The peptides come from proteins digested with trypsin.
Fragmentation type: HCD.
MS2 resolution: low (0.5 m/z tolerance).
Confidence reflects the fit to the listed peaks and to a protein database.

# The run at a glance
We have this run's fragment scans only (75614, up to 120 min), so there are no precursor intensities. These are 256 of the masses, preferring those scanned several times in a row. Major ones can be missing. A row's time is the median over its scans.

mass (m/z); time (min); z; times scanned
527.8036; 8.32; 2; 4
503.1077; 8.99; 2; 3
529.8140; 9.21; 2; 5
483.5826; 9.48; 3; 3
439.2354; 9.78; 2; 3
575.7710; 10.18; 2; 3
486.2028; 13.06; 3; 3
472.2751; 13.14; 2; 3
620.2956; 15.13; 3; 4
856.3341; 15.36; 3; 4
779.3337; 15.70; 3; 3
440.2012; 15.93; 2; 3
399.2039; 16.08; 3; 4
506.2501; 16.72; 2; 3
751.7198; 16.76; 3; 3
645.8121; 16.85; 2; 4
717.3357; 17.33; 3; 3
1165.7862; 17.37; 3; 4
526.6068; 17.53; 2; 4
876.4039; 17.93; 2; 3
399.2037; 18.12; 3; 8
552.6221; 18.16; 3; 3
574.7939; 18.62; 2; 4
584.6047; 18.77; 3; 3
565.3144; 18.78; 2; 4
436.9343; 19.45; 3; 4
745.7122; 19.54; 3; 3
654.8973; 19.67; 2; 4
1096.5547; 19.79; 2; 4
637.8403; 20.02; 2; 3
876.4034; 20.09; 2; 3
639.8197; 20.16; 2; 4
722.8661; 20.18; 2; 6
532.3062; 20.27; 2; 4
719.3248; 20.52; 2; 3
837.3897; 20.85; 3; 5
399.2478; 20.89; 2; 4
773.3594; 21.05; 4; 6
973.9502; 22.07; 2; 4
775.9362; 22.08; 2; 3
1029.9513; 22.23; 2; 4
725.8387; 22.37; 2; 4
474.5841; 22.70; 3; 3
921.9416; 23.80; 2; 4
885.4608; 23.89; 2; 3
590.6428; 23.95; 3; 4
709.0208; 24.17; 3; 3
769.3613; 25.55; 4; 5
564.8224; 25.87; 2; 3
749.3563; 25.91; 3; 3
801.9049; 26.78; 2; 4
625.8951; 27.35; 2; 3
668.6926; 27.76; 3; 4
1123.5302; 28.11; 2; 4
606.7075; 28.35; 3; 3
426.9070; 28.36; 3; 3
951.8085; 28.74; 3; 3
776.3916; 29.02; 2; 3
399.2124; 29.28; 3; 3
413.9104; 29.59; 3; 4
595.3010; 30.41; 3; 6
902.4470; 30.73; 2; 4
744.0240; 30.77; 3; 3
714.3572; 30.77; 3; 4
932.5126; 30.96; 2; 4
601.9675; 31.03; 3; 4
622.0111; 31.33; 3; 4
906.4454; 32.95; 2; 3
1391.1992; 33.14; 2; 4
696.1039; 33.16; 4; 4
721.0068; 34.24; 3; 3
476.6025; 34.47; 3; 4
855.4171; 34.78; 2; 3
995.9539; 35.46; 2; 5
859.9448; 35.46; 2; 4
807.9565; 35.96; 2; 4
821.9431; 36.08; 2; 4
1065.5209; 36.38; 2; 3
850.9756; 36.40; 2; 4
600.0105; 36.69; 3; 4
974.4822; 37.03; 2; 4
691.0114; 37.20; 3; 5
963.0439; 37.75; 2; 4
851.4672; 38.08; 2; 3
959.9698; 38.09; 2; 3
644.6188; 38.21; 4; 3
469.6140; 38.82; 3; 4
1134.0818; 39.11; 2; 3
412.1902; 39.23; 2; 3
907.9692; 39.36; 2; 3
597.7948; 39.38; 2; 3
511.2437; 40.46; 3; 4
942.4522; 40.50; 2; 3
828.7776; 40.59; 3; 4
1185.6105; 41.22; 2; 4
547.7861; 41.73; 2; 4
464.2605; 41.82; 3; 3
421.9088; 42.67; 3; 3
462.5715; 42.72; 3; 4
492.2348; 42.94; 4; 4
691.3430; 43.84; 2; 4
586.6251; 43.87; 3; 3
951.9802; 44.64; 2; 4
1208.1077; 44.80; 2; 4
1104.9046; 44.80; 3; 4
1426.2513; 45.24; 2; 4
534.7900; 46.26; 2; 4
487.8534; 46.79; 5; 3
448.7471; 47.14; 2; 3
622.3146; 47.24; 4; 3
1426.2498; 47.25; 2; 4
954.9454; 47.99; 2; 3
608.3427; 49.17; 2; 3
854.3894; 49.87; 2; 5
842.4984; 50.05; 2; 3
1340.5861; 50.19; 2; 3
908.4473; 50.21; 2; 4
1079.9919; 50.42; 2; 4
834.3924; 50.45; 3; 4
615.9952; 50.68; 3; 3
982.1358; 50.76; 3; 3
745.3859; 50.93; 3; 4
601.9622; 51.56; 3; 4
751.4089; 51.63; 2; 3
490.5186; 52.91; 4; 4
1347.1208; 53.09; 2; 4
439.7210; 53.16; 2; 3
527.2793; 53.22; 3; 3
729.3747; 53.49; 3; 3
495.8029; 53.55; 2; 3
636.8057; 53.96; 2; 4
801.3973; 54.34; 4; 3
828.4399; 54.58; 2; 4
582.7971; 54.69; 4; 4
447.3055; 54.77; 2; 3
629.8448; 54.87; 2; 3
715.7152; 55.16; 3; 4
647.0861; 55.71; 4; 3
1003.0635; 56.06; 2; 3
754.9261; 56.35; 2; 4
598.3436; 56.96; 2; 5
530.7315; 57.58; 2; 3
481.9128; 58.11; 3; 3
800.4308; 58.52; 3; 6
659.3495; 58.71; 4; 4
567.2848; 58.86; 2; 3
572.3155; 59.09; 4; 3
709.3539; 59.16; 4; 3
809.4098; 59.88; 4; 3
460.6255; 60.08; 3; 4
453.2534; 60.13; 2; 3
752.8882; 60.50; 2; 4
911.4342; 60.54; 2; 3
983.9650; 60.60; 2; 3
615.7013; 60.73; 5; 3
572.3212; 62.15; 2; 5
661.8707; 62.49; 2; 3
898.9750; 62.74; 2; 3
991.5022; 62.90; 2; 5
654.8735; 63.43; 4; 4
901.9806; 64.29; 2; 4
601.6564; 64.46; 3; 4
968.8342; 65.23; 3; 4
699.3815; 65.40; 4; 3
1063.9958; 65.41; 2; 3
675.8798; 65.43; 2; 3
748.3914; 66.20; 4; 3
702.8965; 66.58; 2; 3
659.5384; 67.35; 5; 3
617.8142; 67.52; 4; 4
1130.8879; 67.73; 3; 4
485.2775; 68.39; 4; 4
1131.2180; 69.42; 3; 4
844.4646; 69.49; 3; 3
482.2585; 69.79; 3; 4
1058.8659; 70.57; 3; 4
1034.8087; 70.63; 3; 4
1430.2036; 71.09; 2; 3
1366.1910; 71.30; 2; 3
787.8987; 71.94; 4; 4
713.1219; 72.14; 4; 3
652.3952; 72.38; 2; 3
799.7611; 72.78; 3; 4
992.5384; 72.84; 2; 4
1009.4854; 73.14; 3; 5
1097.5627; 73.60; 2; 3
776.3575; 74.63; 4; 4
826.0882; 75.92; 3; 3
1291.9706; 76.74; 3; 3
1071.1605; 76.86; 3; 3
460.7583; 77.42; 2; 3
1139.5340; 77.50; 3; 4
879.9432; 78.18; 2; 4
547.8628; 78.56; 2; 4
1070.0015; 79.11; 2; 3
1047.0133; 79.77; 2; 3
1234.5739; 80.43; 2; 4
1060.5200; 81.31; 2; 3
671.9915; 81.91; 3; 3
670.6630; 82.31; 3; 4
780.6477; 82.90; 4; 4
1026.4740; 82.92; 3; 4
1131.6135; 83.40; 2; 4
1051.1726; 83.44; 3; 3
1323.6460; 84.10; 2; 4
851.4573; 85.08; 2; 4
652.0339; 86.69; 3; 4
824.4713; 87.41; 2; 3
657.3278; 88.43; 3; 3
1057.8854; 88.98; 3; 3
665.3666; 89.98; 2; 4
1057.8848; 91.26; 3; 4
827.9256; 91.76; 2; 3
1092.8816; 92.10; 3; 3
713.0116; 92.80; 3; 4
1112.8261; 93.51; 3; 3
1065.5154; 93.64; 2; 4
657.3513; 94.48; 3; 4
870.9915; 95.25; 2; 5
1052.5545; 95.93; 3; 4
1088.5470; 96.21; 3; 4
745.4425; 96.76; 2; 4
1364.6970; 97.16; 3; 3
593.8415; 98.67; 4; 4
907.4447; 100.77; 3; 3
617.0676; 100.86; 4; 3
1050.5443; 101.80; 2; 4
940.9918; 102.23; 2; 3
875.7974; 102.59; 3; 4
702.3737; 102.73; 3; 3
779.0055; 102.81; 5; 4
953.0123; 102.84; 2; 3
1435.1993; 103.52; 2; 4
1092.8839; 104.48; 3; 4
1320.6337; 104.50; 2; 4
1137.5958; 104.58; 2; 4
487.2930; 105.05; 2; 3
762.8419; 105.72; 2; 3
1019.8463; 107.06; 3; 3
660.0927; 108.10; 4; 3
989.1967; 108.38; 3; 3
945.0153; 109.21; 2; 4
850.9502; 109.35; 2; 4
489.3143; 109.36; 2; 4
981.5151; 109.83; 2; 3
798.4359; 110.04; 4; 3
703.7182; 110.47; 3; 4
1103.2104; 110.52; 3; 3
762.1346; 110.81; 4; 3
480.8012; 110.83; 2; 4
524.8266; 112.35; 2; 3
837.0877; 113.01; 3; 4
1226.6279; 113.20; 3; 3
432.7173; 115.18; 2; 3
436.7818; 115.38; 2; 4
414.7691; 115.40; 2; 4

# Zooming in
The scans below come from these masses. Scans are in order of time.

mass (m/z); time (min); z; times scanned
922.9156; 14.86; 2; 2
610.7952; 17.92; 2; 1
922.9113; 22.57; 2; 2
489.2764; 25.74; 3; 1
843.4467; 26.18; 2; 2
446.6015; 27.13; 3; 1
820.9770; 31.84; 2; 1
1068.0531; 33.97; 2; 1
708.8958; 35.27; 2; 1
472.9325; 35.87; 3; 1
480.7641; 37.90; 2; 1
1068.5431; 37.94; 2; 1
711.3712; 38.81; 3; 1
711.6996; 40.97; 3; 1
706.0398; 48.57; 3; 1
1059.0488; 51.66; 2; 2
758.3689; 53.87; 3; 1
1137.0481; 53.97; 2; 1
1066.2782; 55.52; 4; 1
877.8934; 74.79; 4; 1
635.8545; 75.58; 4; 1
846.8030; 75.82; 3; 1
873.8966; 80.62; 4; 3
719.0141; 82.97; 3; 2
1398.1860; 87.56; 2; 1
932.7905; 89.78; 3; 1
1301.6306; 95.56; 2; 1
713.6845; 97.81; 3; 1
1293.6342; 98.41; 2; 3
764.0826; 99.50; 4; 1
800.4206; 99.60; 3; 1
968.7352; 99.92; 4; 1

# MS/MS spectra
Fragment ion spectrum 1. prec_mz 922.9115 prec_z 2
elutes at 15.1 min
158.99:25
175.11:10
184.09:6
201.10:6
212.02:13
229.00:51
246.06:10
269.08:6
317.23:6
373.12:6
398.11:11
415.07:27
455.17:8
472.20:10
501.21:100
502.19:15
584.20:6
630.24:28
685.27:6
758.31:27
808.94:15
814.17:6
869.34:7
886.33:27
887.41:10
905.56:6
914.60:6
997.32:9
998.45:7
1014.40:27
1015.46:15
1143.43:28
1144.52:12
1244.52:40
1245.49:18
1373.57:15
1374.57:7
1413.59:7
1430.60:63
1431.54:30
Explained peaks: 501.21 is y5, 1430.60 is y13, 229.00 is b2, 1244.52 is y11, 1431.54 is y13 isotope, 1143.43 is y10, 630.24 is y6, 758.31 is y7, 886.33 is y8, 415.07 is b3, 1014.40 is y9, 158.99 is Imm-W, 1245.49 is y11 isotope, 1015.46 is y9 isotope, 808.94 is y14²⁺, 1373.57 is y12, 502.19 is y5 isotope, 212.02 is b2-NH3, 1144.52 is y10 isotope, 398.11 is b3-NH3, 246.06 is y2, 887.41 is y8 isotope, 175.11 is y1, 472.20 is b4, 997.32 is y9-NH3, 455.17 is b4-NH3, 869.34 is y8-NH3, 1374.57 is y12 isotope, 998.45 is y9-NH3 isotope, 914.60 is prec-NH3²⁺, 814.17 is b7-NH3, 584.20 is b5-NH3, 685.27 is b6-NH3, 317.23 is y3, 201.10 is a2
Candidate peptides:
1) NNWGQ(deam)TEQQQEPSAAR (prob. 0.95)

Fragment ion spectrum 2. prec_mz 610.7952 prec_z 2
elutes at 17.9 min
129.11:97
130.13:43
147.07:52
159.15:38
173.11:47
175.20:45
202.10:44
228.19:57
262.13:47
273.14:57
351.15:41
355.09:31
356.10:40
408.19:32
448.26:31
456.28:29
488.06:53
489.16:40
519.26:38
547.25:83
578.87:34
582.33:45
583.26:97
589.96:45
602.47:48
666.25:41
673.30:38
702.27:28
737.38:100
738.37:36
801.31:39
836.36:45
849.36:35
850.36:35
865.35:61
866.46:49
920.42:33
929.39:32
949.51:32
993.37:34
Explained peaks: 737.38 is y6, 865.35 is y7, 228.19 is b2, 262.13 is y2, 175.20 is y1, 666.25 is y5, 356.10 is b3, 159.15 is Imm-W, 519.26 is y4, 738.37 is y6 isotope, 993.37 is y8, 448.26 is y3, 456.28 is a4, 702.27 is b6
Candidate peptides:
1) INQQAM(ox)AWSR (prob. 0.99)

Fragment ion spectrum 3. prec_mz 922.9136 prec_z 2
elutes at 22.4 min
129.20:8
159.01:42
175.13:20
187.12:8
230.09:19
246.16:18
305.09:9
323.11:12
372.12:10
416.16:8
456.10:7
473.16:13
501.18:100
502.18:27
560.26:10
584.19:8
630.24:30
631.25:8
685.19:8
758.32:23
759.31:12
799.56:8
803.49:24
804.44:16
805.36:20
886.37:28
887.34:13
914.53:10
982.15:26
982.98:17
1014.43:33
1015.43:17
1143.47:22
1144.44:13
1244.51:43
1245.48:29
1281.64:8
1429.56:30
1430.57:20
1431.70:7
Same precursor as scan 1, but 7 min later. A modification may sit on another residue here, which would move the fragments between the two sites. Shared peaks include scan 1's y2, y5, y6, y7, y8, y9, y10 and y11.
Explained peaks: 501.18 is y5, 1244.51 is y11, 159.01 is Imm-W, 1014.43 is y9, 630.24 is y6, 1429.56 is y13, 1245.48 is y11 isotope, 886.37 is y8, 502.18 is y5 isotope, 758.32 is y7, 1143.47 is y10, 1430.57 is y13 isotope, 175.13 is y1, 230.09 is b2, 246.16 is y2, 1015.43 is y9 isotope, 473.16 is b4, 887.34 is y8 isotope, 1144.44 is y10 isotope, 759.31 is y7 isotope, 584.19 is b5-NH3, 631.25 is y6 isotope, 685.19 is b6-NH3, 416.16 is b3, 456.10 is b4-NH3
Candidate peptides:
1) NN(deam)WGQTEQQQEPSAAR (prob. 0.75)
2) N(deam)NWGQTEQQQEPSAAR (prob. 0.25)

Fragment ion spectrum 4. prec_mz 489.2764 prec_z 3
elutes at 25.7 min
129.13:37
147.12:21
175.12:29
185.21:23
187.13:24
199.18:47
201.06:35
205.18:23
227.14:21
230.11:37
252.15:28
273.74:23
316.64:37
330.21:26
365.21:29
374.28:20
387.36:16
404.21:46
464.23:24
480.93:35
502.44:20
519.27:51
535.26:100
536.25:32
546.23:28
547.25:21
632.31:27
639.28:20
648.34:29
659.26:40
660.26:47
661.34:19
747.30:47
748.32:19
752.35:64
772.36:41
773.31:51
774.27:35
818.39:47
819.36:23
Explained peaks: 535.26 is b5, 519.27 is y4, 747.30 is y6, 818.39 is y7, 660.26 is b12²⁺, 404.21 is y3, 129.13 is y1-H2O, 536.25 is b5 isotope, 365.21 is b3, 648.34 is b6, 252.15 is b2, 632.31 is y5, 464.23 is b4, 819.36 is y7 isotope, 273.74 is y7³⁺, 147.12 is y1, 374.28 is y6²⁺, 748.32 is y6 isotope
Candidate peptides:
1) HNIVAIADIDTRK (prob. 0.99)

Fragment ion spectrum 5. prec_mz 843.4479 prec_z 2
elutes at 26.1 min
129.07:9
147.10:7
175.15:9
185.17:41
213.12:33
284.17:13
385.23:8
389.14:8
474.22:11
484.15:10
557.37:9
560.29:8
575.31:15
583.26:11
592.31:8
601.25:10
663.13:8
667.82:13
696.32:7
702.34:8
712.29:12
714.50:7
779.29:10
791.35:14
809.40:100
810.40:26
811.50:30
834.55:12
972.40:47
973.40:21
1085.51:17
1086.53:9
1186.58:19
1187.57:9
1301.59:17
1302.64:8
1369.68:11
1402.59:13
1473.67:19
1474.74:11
Explained peaks: 809.40 is y8, 972.40 is y9, 185.17 is a2, 213.12 is b2, 810.40 is y8 isotope, 973.40 is y9 isotope, 1473.67 is y14, 1186.58 is y11, 1301.59 is y12, 1085.51 is y10, 575.31 is y6, 791.35 is y8-H2O, 284.17 is b3, 1402.59 is y13, 834.55 is prec-H2O²⁺, 712.29 is y7, 1369.68 is a13, 583.26 is b6-H2O, 474.22 is y5, 1474.74 is y14 isotope, 601.25 is b6, 1187.57 is y11 isotope, 129.07 is y1-H2O, 1086.53 is y10 isotope, 702.34 is y13²⁺, 1302.64 is y12 isotope, 385.23 is b4, 147.10 is y1, 714.50 is b7, 696.32 is b7-H2O
Candidate peptides:
1) LVATDTIYPHTGQAAK (prob. 0.99)

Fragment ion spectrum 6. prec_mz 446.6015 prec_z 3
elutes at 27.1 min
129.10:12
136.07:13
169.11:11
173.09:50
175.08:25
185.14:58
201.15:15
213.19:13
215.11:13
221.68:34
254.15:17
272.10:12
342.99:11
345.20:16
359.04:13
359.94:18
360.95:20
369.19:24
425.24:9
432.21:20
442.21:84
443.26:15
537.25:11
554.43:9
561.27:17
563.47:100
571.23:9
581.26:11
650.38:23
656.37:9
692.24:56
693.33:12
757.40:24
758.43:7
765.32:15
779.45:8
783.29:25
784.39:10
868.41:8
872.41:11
Explained peaks: 563.47 is y10²⁺, 442.21 is y4, 185.14 is a2, 173.09 is y3²⁺, 221.68 is y4²⁺, 175.08 is y1, 783.29 is b7, 757.40 is y7, 345.20 is y3, 443.26 is y4 isotope, 213.19 is b2, 581.26 is b5, 872.41 is y8, 784.39 is b7 isotope, 656.37 is y6, 425.24 is y4-NH3, 554.43 is y10-H2O²⁺, 868.41 is a8, 758.43 is y7 isotope
Candidate peptides:
1) VIPRN(deam)TTIPVAR (prob. 0.70)
2) VIPR(cit)NTTIPVAR (prob. 0.30)

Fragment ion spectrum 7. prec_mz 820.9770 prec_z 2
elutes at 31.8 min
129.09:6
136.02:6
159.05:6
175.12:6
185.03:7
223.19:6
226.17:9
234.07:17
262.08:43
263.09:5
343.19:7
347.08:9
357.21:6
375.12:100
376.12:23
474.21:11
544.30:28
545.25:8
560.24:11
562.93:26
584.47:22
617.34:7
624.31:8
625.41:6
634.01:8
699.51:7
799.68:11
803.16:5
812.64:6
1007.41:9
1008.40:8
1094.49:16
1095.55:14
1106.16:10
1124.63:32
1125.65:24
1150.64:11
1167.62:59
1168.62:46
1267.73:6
Explained peaks: 375.12 is b3, 1167.62 is y11, 1168.62 is y11 isotope, 262.08 is b2, 544.30 is y5, 584.47 is y11²⁺, 234.07 is a2, 1150.64 is y11-NH3, 474.21 is b4, 347.08 is a3, 545.25 is y5 isotope, 634.01 is y12²⁺, 699.51 is b6, 129.09 is y1-H2O, 357.21 is b3-H2O
Candidate peptides:
1) NFLVPQGK(carb)AVPATKK (prob. 0.35)

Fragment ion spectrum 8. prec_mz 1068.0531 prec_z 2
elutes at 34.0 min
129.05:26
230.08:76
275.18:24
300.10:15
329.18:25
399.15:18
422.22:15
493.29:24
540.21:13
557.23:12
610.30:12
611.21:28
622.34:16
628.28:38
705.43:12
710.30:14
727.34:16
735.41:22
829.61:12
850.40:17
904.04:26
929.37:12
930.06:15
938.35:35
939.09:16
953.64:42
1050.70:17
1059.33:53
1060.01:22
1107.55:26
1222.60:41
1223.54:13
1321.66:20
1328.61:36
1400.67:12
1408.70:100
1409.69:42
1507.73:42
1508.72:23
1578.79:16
Explained peaks: 1408.70 is y12, 230.08 is b2, 1059.33 is prec-H2O²⁺, 953.64 is y17²⁺, 1507.73 is y13, 1409.69 is y12 isotope, 1222.60 is y10, 628.28 is b6, 611.21 is b6-NH3, 1107.55 is y9, 129.05 is y1-H2O, 904.04 is y16²⁺, 329.18 is b3, 275.18 is y2, 493.29 is y4, 1508.72 is y13 isotope, 1060.01 is prec-NH3²⁺, 735.41 is y6, 1321.66 is y11, 850.40 is y7, 1578.79 is y14, 622.34 is y5, 727.34 is b7, 422.22 is y3, 710.30 is b7-NH3, 1223.54 is y10 isotope, 540.21 is b5-NH3, 557.23 is b5, 1400.67 is b13, 610.30 is b6-H2O
Candidate peptides:
1) TQVNNAVSVDEKDIEAFKK (prob. 0.99)

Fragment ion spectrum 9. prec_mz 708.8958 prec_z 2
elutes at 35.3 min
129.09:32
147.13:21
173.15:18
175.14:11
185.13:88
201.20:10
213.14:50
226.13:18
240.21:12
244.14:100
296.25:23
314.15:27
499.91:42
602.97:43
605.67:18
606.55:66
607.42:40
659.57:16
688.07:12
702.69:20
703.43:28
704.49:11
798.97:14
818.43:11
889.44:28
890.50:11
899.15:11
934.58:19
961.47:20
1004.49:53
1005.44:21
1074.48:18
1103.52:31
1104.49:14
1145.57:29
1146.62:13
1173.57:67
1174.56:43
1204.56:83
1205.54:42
Explained peaks: 244.14 is y2, 185.13 is a2, 1204.56 is y11, 1173.57 is b11, 1004.49 is y9, 213.14 is b2, 602.97 is y11²⁺, 1174.56 is b11 isotope, 1205.54 is y11 isotope, 129.09 is y1-H2O, 1103.52 is y10, 1145.57 is a11, 703.43 is y6, 889.44 is y8, 314.15 is b3, 296.25 is b3-H2O, 147.13 is y1, 1005.44 is y9 isotope, 1074.48 is b10, 226.13 is y2-H2O, 659.57 is y12²⁺, 1104.49 is y10 isotope, 818.43 is y7, 890.50 is y8 isotope, 704.49 is y6 isotope
Candidate peptides:
1) VITVDADGRFVPK (prob. 0.99)

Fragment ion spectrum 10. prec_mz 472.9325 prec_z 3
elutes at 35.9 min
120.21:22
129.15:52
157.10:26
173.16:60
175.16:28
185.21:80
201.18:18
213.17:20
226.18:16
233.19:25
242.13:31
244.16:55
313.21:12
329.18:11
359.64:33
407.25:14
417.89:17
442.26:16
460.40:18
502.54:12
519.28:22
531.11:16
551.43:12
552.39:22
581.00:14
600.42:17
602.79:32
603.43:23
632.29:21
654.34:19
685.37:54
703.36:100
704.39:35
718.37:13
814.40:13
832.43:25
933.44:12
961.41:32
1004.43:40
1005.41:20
Same neutral mass as scan 9, in a different charge state. The peaks in common include that scan's b2, y2, y6, y9 and y11²⁺.
Explained peaks: 703.36 is y6, 185.21 is a2, 244.16 is y2, 129.15 is y1-H2O, 1004.43 is y9, 704.39 is y6 isotope, 602.79 is y11²⁺, 552.39 is y10²⁺, 120.21 is Imm-F, 213.17 is b2, 1005.41 is y9 isotope, 226.18 is y2-H2O, 502.54 is y9²⁺
Candidate peptides:
1) VITVDADGRFVPK (prob. 0.90)

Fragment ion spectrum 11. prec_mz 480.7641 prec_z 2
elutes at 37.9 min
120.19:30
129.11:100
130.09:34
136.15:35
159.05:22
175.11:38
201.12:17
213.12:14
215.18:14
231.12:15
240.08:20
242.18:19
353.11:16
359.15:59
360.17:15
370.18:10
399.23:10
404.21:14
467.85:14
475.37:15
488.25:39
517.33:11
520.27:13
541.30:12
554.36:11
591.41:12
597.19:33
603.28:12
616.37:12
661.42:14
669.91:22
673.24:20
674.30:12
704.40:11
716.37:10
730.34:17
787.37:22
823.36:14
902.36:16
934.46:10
Explained peaks: none
Candidate peptides: unidentified

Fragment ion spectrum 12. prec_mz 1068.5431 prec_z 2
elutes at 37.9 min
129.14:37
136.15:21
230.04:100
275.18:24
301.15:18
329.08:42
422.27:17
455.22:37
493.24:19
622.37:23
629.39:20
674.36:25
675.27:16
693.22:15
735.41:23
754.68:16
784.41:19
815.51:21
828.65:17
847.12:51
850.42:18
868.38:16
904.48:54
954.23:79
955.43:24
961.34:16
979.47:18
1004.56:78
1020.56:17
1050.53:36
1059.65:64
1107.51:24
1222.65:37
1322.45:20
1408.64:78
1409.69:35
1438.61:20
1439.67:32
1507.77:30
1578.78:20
Relative to scan 8, this peptide measures about 0.98 Da heavier. Shared peaks include scan 8's y6, y7, y9, y10, y12, y13, y14 and y16²⁺.
Explained peaks: 230.04 is b2, 954.23 is y17²⁺, 1408.64 is y12, 1059.65 is prec-H2O²⁺, 904.48 is y16²⁺, 847.12 is y15²⁺, 329.08 is b3, 1222.65 is y10, 129.14 is y1-H2O, 1409.69 is y12 isotope, 1507.77 is y13, 1107.51 is y9, 275.18 is y2, 735.41 is y6, 622.37 is y5, 815.51 is b8, 1578.78 is y14, 629.39 is b6, 493.24 is y4, 850.42 is y7, 301.15 is a3, 422.27 is y3, 754.68 is y13²⁺
Candidate peptides:
1) TQVN(deam)NAVSVDEKDIEAFKK (prob. 0.75)
2) TQVNN(deam)AVSVDEKDIEAFKK (prob. 0.20)

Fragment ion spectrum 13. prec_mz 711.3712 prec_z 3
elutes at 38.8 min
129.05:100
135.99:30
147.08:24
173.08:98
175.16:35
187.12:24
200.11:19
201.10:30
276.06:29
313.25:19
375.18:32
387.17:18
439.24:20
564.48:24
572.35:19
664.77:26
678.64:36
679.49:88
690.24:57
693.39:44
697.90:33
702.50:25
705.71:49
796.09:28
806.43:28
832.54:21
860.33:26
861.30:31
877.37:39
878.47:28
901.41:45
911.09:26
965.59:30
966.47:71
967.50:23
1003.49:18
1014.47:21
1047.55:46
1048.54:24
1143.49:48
Explained peaks: 129.05 is y1-H2O, 705.71 is prec-H2O³⁺, 693.39 is y5, 877.37 is y7, 806.43 is y6, 878.47 is y7 isotope, 860.33 is y15²⁺ or y7-NH3, 564.48 is y4, 147.08 is y1, 439.24 is y7²⁺, 200.11 is b2, 313.25 is b3
Candidate peptides:
1) KALTEANGDIELAIENM(ox)RK (prob. 0.99)

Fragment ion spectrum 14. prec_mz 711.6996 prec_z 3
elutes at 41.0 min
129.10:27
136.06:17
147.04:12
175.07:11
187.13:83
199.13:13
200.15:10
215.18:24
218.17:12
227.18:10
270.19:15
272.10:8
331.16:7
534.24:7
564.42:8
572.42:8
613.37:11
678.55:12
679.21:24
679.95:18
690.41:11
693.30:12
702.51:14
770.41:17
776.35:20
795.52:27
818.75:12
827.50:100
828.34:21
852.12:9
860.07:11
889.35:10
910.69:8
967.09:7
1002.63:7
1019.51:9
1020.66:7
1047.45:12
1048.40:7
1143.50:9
Compared with scan 13, this peptide measures about 0.99 Da heavier. Recurring here: that scan's y1, y4 and y5.
Explained peaks: 129.10 is y1-H2O, 776.35 is b15-H2O²⁺, 147.04 is y1, 693.30 is y5, 1143.50 is b11, 272.10 is b5²⁺, 910.69 is y16²⁺, 572.42 is b11²⁺, 564.42 is y4
Candidate peptides:
1) KALTEAN(deam)GDIELAIENM(ox)RK (prob. 0.85)

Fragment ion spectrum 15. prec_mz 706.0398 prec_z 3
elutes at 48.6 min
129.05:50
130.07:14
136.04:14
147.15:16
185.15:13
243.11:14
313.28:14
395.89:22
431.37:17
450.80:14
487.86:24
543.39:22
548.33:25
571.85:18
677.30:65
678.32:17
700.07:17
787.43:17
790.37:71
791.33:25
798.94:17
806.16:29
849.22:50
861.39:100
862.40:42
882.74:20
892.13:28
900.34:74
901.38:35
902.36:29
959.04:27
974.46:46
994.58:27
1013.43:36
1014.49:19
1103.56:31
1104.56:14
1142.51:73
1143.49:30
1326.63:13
Compared with scan 13, the neutral mass is about 15.99 Da lighter. Recurring here: scan 13's b3 and y1. Moved by the same mass, divided by the ion's charge: scan 13's y4 to 548.33, y5 to 677.30, y6 to 790.37, y7 to 861.39, y7²⁺ to 431.37.
Explained peaks: 861.39 is y7, 900.34 is b9, 1142.51 is b11, 790.37 is y6, 677.30 is y5, 129.05 is y1-H2O, 974.46 is y8, 862.40 is y7 isotope, 1013.43 is b10, 901.38 is b9 isotope, 1103.56 is y9, 1143.49 is b11 isotope, 994.58 is y18²⁺, 959.04 is y17²⁺, 548.33 is y4, 791.33 is y6 isotope, 487.86 is y8²⁺, 543.39 is b5 or y9-H2O²⁺, 395.89 is y6²⁺, 1014.49 is b10 isotope, 571.85 is b11²⁺, 700.07 is prec-H2O³⁺, 431.37 is y7²⁺, 787.43 is y14²⁺, 678.32 is y5 isotope, 147.15 is y1, 313.28 is b3, 450.80 is b9²⁺, 1104.56 is y9 isotope, 1326.63 is b13
Candidate peptides:
1) KALTEANGDIELAIENMRK (prob. 0.99)

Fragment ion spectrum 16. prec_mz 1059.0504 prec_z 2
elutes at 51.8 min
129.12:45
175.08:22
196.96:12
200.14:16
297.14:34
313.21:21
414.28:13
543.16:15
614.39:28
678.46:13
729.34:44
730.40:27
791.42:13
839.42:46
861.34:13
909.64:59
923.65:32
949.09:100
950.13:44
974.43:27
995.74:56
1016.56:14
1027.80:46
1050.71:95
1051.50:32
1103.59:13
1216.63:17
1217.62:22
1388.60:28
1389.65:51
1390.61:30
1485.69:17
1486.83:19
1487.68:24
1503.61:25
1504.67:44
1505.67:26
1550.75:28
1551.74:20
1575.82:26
Against scan 15, this peptide measures about 0.99 Da heavier. Shared peaks include that scan's b3, y7, y8 and y9.
Explained peaks: 129.12 is y1-H2O, 729.34 is b7, 614.39 is b6, 1388.60 is y12, 974.43 is y8, 1503.61 is y13, 313.21 is b3, 1485.69 is y13-H2O, 1216.63 is y10, 200.14 is b2, 543.16 is b5, 1103.59 is y9, 414.28 is b4, 861.34 is y7
Candidate peptides:
1) KALTEAN(deam)GDIELAIENMRK (prob. 0.90)

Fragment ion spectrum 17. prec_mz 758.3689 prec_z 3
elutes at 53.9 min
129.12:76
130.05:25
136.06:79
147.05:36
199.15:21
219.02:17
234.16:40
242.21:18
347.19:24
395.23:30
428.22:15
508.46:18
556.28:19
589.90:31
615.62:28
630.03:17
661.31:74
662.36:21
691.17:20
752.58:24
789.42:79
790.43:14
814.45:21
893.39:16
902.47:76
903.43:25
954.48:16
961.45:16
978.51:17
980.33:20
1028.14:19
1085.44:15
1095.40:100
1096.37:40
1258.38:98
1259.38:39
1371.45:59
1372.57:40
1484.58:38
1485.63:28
Explained peaks: 1095.40 is b9, 1258.38 is b10, 789.42 is y7, 136.06 is Imm-Y, 129.12 is y1-H2O, 902.47 is y8, 661.31 is y6, 1371.45 is b11, 234.16 is y2, 1372.57 is b11 isotope, 1096.37 is b9 isotope, 1259.38 is b10 isotope, 1484.58 is b12, 147.05 is y1, 589.90 is y10²⁺, 395.23 is y7²⁺, 1485.63 is b12 isotope, 903.43 is y8 isotope, 752.58 is prec-H2O³⁺, 347.19 is y3, 662.36 is y6 isotope, 980.33 is b8, 691.17 is y17³⁺, 508.46 is y9²⁺, 630.03 is b10²⁺, 954.48 is y16²⁺, 790.43 is y7 isotope
Candidate peptides:
1) SDYEDRVDDYIIKNAEISK (prob. 0.99)

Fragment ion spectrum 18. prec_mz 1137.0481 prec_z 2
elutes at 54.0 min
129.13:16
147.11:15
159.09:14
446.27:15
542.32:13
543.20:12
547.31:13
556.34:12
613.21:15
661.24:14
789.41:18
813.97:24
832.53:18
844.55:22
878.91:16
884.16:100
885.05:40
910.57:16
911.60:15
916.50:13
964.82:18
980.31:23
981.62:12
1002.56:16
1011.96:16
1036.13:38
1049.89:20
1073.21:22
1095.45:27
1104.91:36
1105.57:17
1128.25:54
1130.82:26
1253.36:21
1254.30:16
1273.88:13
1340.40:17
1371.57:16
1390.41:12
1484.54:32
The same neutral mass as scan 17, in a different charge state and at about the same time. Recurring here: that scan's b8, b9, b11, b12, y1, y6 and y7.
Explained peaks: 1128.25 is prec-H2O²⁺, 1036.13 is y17²⁺, 1484.54 is b12, 1095.45 is b9, 980.31 is b8, 832.53 is y14²⁺, 789.41 is y7, 129.13 is y1-H2O, 1371.57 is b11, 147.11 is y1, 661.24 is y6, 547.31 is y5
Candidate peptides:
1) SDYEDRVDDYIIKNAEISK (prob. 0.99)

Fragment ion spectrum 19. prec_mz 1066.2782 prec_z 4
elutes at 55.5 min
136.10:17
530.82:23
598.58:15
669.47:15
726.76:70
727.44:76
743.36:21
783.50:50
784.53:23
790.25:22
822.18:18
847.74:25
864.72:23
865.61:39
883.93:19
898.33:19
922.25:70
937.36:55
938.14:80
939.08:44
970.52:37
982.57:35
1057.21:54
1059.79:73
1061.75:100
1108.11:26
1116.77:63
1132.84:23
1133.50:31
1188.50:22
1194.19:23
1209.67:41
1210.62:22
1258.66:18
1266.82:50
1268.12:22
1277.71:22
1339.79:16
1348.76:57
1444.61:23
Explained peaks: 922.25 is b16²⁺, 726.76 is b13²⁺, 1116.77 is y19²⁺, 783.50 is b14²⁺, 1266.82 is y21²⁺, 1209.67 is y20²⁺, 530.82 is b10²⁺, 1194.19 is b20²⁺, 1444.61 is b25²⁺, 136.10 is Imm-Y, 669.47 is b12²⁺
Candidate peptides:
1) AGSPVHREILYNDIYNWDNEPSTNTLEVHIHNLRDK with an M+2 precursor (prob. 0.45)
2) AGSPVHREILYNDIYNWDNEPSTNTLEVHIHN(deam)LRDK with an M+1 precursor (prob. 0.10)
3) AGSPVHREILYNDIYN(deam)WDNEPSTNTLEVHIHNLRDK with an M+1 precursor (prob. 0.10)
4) AGSPVHREILYNDIYNWDN(deam)EPSTNTLEVHIHNLRDK with an M+1 precursor (prob. 0.10)

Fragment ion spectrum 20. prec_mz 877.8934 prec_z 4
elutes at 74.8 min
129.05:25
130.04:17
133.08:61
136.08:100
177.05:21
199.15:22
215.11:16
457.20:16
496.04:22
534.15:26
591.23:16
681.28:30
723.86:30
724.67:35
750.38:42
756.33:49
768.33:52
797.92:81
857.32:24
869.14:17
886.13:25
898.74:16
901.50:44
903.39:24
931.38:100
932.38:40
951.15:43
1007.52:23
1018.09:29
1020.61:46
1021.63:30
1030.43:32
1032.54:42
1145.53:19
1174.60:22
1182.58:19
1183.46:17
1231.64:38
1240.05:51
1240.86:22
Explained peaks: 931.38 is b7, 136.08 is Imm-Y, 768.33 is b6, 1240.05 is y20²⁺, 756.33 is y6, 1020.61 is y8, 901.50 is y14²⁺, 951.15 is y15²⁺, 750.38 is b6-H2O, 1032.54 is y16²⁺, 932.38 is b7 isotope, 1030.43 is b8, 681.28 is b5, 1021.63 is y8 isotope, 534.15 is b4, 129.05 is a1 or y1-H2O, 903.39 is a7, 857.32 is y7, 1182.58 is y19²⁺, 1145.53 is b9, 457.20 is b7-H2O²⁺
Candidate peptides:
1) RYVDFSYVDGNEYVFM(ox)DKEDYTPYTFTK (prob. 0.90)

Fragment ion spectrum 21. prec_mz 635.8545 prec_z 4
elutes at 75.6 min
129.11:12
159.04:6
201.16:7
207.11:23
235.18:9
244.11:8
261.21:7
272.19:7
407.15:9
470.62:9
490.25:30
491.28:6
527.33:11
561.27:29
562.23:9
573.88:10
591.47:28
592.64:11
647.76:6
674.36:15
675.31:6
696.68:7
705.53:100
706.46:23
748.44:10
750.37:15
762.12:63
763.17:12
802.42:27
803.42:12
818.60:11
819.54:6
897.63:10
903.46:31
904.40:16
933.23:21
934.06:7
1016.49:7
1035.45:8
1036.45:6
Explained peaks: 705.53 is b13²⁺, 762.12 is b14²⁺, 903.46 is y10, 490.25 is y5, 561.27 is y6, 591.47 is b11²⁺, 802.42 is y9, 933.23 is b18²⁺, 904.40 is y10 isotope, 674.36 is y7, 129.11 is y1-H2O, 803.42 is y9 isotope, 818.60 is b15²⁺, 527.33 is b10²⁺, 897.63 is b17²⁺, 470.62 is b13³⁺, 562.23 is y6 isotope, 244.11 is b2, 1035.45 is b10-H2O, 261.21 is y2, 1016.49 is y11, 675.31 is y7 isotope, 647.76 is b12²⁺, 491.28 is y5 isotope
Candidate peptides:
1) KN(deam)GLRVTPADQIDIITGALAGTANK with an M+2 precursor (prob. 0.90)

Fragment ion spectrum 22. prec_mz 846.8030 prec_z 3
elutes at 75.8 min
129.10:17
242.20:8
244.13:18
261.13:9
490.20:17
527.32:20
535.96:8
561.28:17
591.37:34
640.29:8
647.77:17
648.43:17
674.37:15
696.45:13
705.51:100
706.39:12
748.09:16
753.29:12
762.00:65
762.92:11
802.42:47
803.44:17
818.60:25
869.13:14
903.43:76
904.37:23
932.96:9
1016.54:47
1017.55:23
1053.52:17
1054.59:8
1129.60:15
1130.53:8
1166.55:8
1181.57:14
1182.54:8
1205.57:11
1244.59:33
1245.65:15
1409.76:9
Explained peaks: 705.51 is b13²⁺, 903.43 is y10, 762.00 is b14²⁺, 1016.54 is y11, 802.42 is y9, 591.37 is b11²⁺, 1244.59 is y13, 818.60 is b15²⁺, 1017.55 is y11 isotope, 904.37 is y10 isotope, 527.32 is b10²⁺, 244.13 is b2, 647.77 is b12²⁺, 561.28 is y6, 1053.52 is b10 or b21²⁺, 129.10 is y1-H2O, 490.20 is y5, 803.44 is y9 isotope, 1245.65 is y13 isotope, 674.37 is y7, 1129.60 is y12, 1181.57 is b11, 869.13 is b16²⁺, 696.45 is b13-H2O²⁺, 1205.57 is y24²⁺, 261.13 is y2, 1409.76 is b13, 932.96 is b18²⁺, 1182.54 is b11 isotope
Candidate peptides:
1) KN(deam)GLRVTPADQIDIITGALAGTANK (prob. 0.90)

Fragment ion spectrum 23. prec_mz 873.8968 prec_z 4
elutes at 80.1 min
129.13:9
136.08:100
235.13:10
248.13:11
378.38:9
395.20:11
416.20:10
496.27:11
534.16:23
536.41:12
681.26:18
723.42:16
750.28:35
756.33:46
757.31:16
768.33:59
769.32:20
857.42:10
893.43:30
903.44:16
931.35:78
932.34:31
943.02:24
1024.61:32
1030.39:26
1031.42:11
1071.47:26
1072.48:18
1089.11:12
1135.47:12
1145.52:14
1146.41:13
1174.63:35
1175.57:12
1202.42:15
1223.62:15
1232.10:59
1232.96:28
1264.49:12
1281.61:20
Against scan 20, this peptide measures about 15.99 Da lighter. The peaks in common include scan 20's b4, b5, b6, b7, b8, b9, y6 and y7. Moved by the same mass, divided by the ion's charge: scan 20's y14²⁺ to 893.43, y15²⁺ to 943.02, y16²⁺ to 1024.61, y19²⁺ to 1174.63, y20²⁺ to 1232.10.
Explained peaks: 136.08 is Imm-Y, 931.35 is b7, 768.33 is b6, 1232.10 is y20²⁺, 756.33 is y6, 1174.63 is y19²⁺, 750.28 is b6-H2O, 1024.61 is y16²⁺, 932.34 is b7 isotope, 893.43 is y14²⁺, 1030.39 is b8, 943.02 is y15²⁺, 534.16 is b4, 769.32 is b6 isotope, 1281.61 is y21²⁺, 681.26 is b5, 757.31 is y6 isotope, 723.42 is b12²⁺, 1202.42 is b10, 1145.52 is b9, 1089.11 is y17²⁺, 1135.47 is y9, 1264.49 is y10, 496.27 is y4, 248.13 is y2, 395.20 is y3, 1031.42 is b8 isotope, 857.42 is y7, 129.13 is a1 or y1-H2O
Candidate peptides:
1) RYVDFSYVDGNEYVFMDKEDYTPYTFTK (prob. 0.99)

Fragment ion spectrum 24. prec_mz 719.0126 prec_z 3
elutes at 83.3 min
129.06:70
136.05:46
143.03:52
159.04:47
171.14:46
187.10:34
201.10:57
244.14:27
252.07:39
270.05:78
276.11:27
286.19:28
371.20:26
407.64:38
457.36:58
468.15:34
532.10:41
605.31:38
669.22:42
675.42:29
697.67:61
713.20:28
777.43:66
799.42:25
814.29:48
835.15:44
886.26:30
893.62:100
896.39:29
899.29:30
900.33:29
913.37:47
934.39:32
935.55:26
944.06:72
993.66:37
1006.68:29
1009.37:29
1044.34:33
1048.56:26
Explained peaks: 270.05 is b2, 814.29 is b7, 913.37 is b8, 669.22 is y5, 532.10 is y4, 1044.34 is b9, 899.29 is y7, 896.39 is b8-NH3, 713.20 is prec-H2O³⁺, 371.20 is y9³⁺
Candidate peptides:
1) (carb)-PEATPFQVMIVDDHPLM(ox)R (prob. 0.30)

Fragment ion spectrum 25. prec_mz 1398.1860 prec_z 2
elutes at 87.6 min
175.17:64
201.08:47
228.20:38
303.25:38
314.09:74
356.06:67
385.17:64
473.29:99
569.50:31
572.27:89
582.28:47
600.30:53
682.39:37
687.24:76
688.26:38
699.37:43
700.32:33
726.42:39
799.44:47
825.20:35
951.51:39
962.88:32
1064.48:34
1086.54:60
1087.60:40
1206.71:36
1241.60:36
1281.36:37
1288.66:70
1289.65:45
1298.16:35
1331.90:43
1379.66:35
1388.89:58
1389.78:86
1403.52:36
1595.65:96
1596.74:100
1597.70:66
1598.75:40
Explained peaks: 473.29 is y4, 572.27 is y5, 687.24 is y6, 314.09 is b3, 1288.66 is y12, 385.17 is b4, 175.17 is y1, 1086.54 is y10, 1388.89 is prec-H2O²⁺, 600.30 is b6, 582.28 is b6-H2O, 201.08 is b2, 1289.65 is y12 isotope, 699.37 is b7, 1087.60 is y10 isotope, 303.25 is y2, 688.26 is y6 isotope, 682.39 is b7-NH3, 1403.52 is y13, 1241.60 is y22²⁺, 1298.16 is y23²⁺
Candidate peptides:
1) SLIASQVWDMNFDSDTNAIDVAVKR (prob. 0.99)

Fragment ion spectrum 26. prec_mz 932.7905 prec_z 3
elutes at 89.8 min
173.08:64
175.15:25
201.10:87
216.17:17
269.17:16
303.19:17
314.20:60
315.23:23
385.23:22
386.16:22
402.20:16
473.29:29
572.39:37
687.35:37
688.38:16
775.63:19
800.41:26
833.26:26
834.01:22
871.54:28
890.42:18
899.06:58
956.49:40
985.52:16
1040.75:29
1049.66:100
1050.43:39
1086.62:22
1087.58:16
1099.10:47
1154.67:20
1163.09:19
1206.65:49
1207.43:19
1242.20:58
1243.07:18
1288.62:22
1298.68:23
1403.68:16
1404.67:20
Relative to scan 25, the neutral mass is about 0.99 Da heavier. The peaks in common include that scan's y1, y2, y4, y5, y6, y10, y12 and y13.
Explained peaks: 1049.66 is y18²⁺, 201.10 is b2, 173.08 is a2, 314.20 is b3, 899.06 is y16²⁺, 1242.20 is y22²⁺, 1206.65 is y21²⁺, 1099.10 is y19²⁺, 956.49 is y17²⁺, 687.35 is y6, 572.39 is y5, 473.29 is y4, 871.54 is y8, 833.26 is y15²⁺, 800.41 is y7, 175.15 is y1, 1298.68 is y23²⁺, 1086.62 is y10, 385.23 is b4, 1288.62 is y12, 303.19 is y2, 402.20 is y3, 1087.58 is y10 isotope, 1403.68 is y13, 688.38 is y6 isotope, 985.52 is y9
Candidate peptides:
1) SLIASQVWDMN(deam)FDSDTNAIDVAVKR (prob. 0.95)

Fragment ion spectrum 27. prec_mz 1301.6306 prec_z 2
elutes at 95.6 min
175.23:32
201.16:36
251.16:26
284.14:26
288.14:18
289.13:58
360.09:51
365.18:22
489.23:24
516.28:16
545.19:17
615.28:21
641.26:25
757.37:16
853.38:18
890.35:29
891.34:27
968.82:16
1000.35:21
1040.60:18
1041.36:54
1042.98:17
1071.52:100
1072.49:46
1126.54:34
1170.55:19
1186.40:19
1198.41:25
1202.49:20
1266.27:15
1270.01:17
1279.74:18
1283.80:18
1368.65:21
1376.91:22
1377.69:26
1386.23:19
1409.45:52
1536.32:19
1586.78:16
Explained peaks: 1071.52 is y9, 1072.49 is y9 isotope, 175.23 is y1, 251.16 is b2, 365.18 is b3, 1000.35 is b8, 615.28 is y5, 1170.55 is y10, 1186.40 is b10, 288.14 is y2, 853.38 is b7, 516.28 is y4
Candidate peptides:
1) LHNMEDLFGEVM(ox)VPTEEVVEIR (prob. 0.80)
2) LHNM(ox)EDLFGEVMVPTEEVVEIR (prob. 0.15)

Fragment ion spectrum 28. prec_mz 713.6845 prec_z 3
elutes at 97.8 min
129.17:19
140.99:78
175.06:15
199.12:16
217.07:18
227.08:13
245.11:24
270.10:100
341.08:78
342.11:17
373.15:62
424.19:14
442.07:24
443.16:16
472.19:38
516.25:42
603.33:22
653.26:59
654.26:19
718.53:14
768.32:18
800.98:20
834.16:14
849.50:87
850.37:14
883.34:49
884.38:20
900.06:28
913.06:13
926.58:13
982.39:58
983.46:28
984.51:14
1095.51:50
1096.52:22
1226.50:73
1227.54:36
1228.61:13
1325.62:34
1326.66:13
Explained peaks: 270.10 is b2, 849.50 is y14²⁺, 341.08 is b3, 140.99 is b1, 1226.50 is y10, 653.26 is y5, 982.39 is y8, 1095.51 is y9, 883.34 is y7, 516.25 is y4, 1227.54 is y10 isotope, 1325.62 is y11, 983.46 is y8 isotope, 900.06 is y15²⁺, 442.07 is b4, 1096.52 is y9 isotope, 884.38 is y7 isotope, 800.98 is y13²⁺, 654.26 is y5 isotope, 768.32 is y6, 175.06 is y1, 424.19 is b4-H2O, 718.53 is y12-H2O²⁺, 926.58 is y16-H2O²⁺, 1326.66 is y11 isotope
Candidate peptides:
1) (carb)-PEATPFQVMIVDDHPLMR (prob. 0.85)

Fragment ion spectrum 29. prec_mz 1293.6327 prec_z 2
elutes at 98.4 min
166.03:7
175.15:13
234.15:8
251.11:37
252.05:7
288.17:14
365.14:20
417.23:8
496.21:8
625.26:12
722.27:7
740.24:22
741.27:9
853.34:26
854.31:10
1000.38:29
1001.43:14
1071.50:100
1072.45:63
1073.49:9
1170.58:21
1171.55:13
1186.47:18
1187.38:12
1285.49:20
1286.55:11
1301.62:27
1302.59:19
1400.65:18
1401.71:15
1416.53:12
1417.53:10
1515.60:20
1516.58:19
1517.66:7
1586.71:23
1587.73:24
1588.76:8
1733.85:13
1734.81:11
Explained peaks: 1071.50 is y9, 1072.45 is y9 isotope, 251.11 is b2, 1000.38 is b8, 1301.62 is y11, 853.34 is b7, 1587.73 is y14 isotope, 1586.71 is y14, 740.24 is b6, 1170.58 is y10, 365.14 is b3, 1515.60 is b13, 1285.49 is b11, 1302.59 is y11 isotope, 1516.58 is b13 isotope, 1400.65 is y12, 1186.47 is b10, 1401.71 is y12 isotope, 288.17 is y2, 1001.43 is b8 isotope, 1171.55 is y10 isotope, 175.15 is y1, 1733.85 is y15, 1187.38 is b10 isotope, 625.26 is b5, 1416.53 is b12, 1286.55 is b11 isotope, 1734.81 is y15 isotope, 854.31 is b7 isotope, 1417.53 is b12 isotope, 741.27 is b6 isotope, 496.21 is b4, 234.15 is b2-NH3, 417.23 is y3, 722.27 is b6-H2O
Candidate peptides:
1) LHNMEDLFGEVMVPTEEVVEIR (prob. 0.99)

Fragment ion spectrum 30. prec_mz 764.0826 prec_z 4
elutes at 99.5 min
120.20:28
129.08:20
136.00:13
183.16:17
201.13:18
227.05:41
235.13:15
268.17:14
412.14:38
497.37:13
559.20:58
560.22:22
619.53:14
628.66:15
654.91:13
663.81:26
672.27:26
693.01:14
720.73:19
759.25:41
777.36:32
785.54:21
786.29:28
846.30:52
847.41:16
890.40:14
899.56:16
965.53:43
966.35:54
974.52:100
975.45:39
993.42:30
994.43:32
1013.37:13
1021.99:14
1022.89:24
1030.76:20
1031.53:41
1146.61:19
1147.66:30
Explained peaks: 974.52 is b17²⁺, 559.20 is y5, 846.30 is y8, 965.53 is b17-H2O²⁺, 759.25 is y7, 227.05 is y2, 412.14 is y4, 994.43 is b9, 993.42 is y9, 1147.66 is b20²⁺, 786.29 is b14²⁺, 120.20 is Imm-F, 672.27 is y6, 663.81 is b12²⁺, 560.22 is y5 isotope, 1030.76 is b18²⁺ or y18²⁺, 847.41 is y8 isotope, 497.37 is y9²⁺
Candidate peptides:
1) QFHHGDGQSFNAEDFDDIFSSIFGQHA (prob. 0.99)

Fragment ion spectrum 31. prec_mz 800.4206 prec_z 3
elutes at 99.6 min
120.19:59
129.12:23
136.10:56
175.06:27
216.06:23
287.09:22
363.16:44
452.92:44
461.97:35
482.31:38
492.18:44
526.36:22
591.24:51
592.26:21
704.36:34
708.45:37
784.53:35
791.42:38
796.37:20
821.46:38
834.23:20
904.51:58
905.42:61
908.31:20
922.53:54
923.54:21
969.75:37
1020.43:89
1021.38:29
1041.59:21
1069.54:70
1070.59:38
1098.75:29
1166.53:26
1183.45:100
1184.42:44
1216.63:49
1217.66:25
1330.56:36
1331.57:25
Explained peaks: 1183.45 is y10, 1020.43 is y9, 1069.54 is b9, 905.42 is y8, 120.19 is Imm-F, 904.51 is b8-H2O, 136.10 is Imm-Y, 922.53 is b8, 591.24 is y5, 1216.63 is b10, 363.16 is y3, 492.18 is y4, 1184.42 is y10 isotope, 482.31 is b4, 821.46 is b7, 1070.59 is b9 isotope, 791.42 is y7, 708.45 is b6, 1330.56 is y11, 461.97 is b8²⁺, 704.36 is y6, 1021.38 is y9 isotope, 175.06 is y1, 1166.53 is y10-NH3, 1331.57 is y11 isotope, 1217.66 is b10 isotope, 526.36 is b9-H2O²⁺, 923.54 is b8 isotope, 1041.59 is a9, 796.37 is b13-NH3²⁺ or b13-H2O²⁺
Candidate peptides:
1) LRIVPELTFFYDNSLVEGMR (prob. 0.99)

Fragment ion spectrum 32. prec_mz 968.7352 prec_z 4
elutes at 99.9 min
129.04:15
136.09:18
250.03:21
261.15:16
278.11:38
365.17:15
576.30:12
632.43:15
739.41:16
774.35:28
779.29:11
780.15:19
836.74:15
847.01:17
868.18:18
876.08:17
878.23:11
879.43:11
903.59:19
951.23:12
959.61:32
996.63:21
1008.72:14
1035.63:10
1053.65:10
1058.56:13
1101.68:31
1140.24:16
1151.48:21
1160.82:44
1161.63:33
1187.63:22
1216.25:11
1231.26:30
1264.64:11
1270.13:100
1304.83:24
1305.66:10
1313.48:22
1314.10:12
Explained peaks: 1101.68 is y21²⁺, 1231.26 is y24²⁺, 774.35 is y7, 1304.83 is y25²⁺ or y13, 1313.48 is b23²⁺, 1187.63 is y23²⁺, 996.63 is y19²⁺, 1151.48 is b9, 903.59 is y18²⁺, 136.09 is Imm-Y, 868.18 is y17²⁺, 261.15 is b2, 129.04 is y1-H2O, 576.30 is b9²⁺, 1264.64 is b10
Candidate peptides:
1) FLRTPEYDELFSGDPIWATESIGGMGLDGRTLVTK (prob. 0.90)

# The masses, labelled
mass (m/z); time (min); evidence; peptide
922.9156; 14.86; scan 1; NNWGQ(deam)TEQQQEPSAAR
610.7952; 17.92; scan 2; INQQAM(ox)AWSR
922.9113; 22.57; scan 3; NN(deam)WGQTEQQQEPSAAR (site uncertain)
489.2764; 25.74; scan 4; HNIVAIADIDTRK
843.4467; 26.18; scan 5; LVATDTIYPHTGQAAK
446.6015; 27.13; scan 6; VIPRN(deam)TTIPVAR (site uncertain)
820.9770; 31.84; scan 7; NFLVPQGK(carb)AVPATKK (only a guess)
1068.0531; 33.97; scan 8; TQVNNAVSVDEKDIEAFKK
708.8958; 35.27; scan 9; VITVDADGRFVPK
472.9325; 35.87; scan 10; VITVDADGRFVPK
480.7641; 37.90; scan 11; unassigned
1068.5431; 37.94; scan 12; TQVN(deam)NAVSVDEKDIEAFKK (site uncertain)
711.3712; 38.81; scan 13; KALTEANGDIELAIENM(ox)RK
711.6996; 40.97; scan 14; KALTEAN(deam)GDIELAIENM(ox)RK
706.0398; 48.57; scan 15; KALTEANGDIELAIENMRK
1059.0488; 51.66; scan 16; KALTEAN(deam)GDIELAIENMRK
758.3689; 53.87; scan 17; SDYEDRVDDYIIKNAEISK
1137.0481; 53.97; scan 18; SDYEDRVDDYIIKNAEISK
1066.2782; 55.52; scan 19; AGSPVHREILYNDIYNWDNEPSTNTLEVHIHNLRDK with an M+2 precursor (only a guess)
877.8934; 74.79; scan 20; RYVDFSYVDGNEYVFM(ox)DKEDYTPYTFTK
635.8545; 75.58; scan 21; KN(deam)GLRVTPADQIDIITGALAGTANK with an M+2 precursor
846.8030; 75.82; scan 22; KN(deam)GLRVTPADQIDIITGALAGTANK
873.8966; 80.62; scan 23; RYVDFSYVDGNEYVFMDKEDYTPYTFTK
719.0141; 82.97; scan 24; (carb)-PEATPFQVMIVDDHPLM(ox)R (only a guess)
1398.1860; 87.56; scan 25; SLIASQVWDMNFDSDTNAIDVAVKR
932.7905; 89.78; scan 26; SLIASQVWDMN(deam)FDSDTNAIDVAVKR
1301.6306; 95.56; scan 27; LHNMEDLFGEVM(ox)VPTEEVVEIR (site uncertain)
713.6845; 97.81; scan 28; (carb)-PEATPFQVMIVDDHPLMR
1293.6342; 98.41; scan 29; LHNMEDLFGEVMVPTEEVVEIR
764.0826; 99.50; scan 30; QFHHGDGQSFNAEDFDDIFSSIFGQHA
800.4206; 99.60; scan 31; LRIVPELTFFYDNSLVEGMR
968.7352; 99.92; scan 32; FLRTPEYDELFSGDPIWATESIGGMGLDGRTLVTK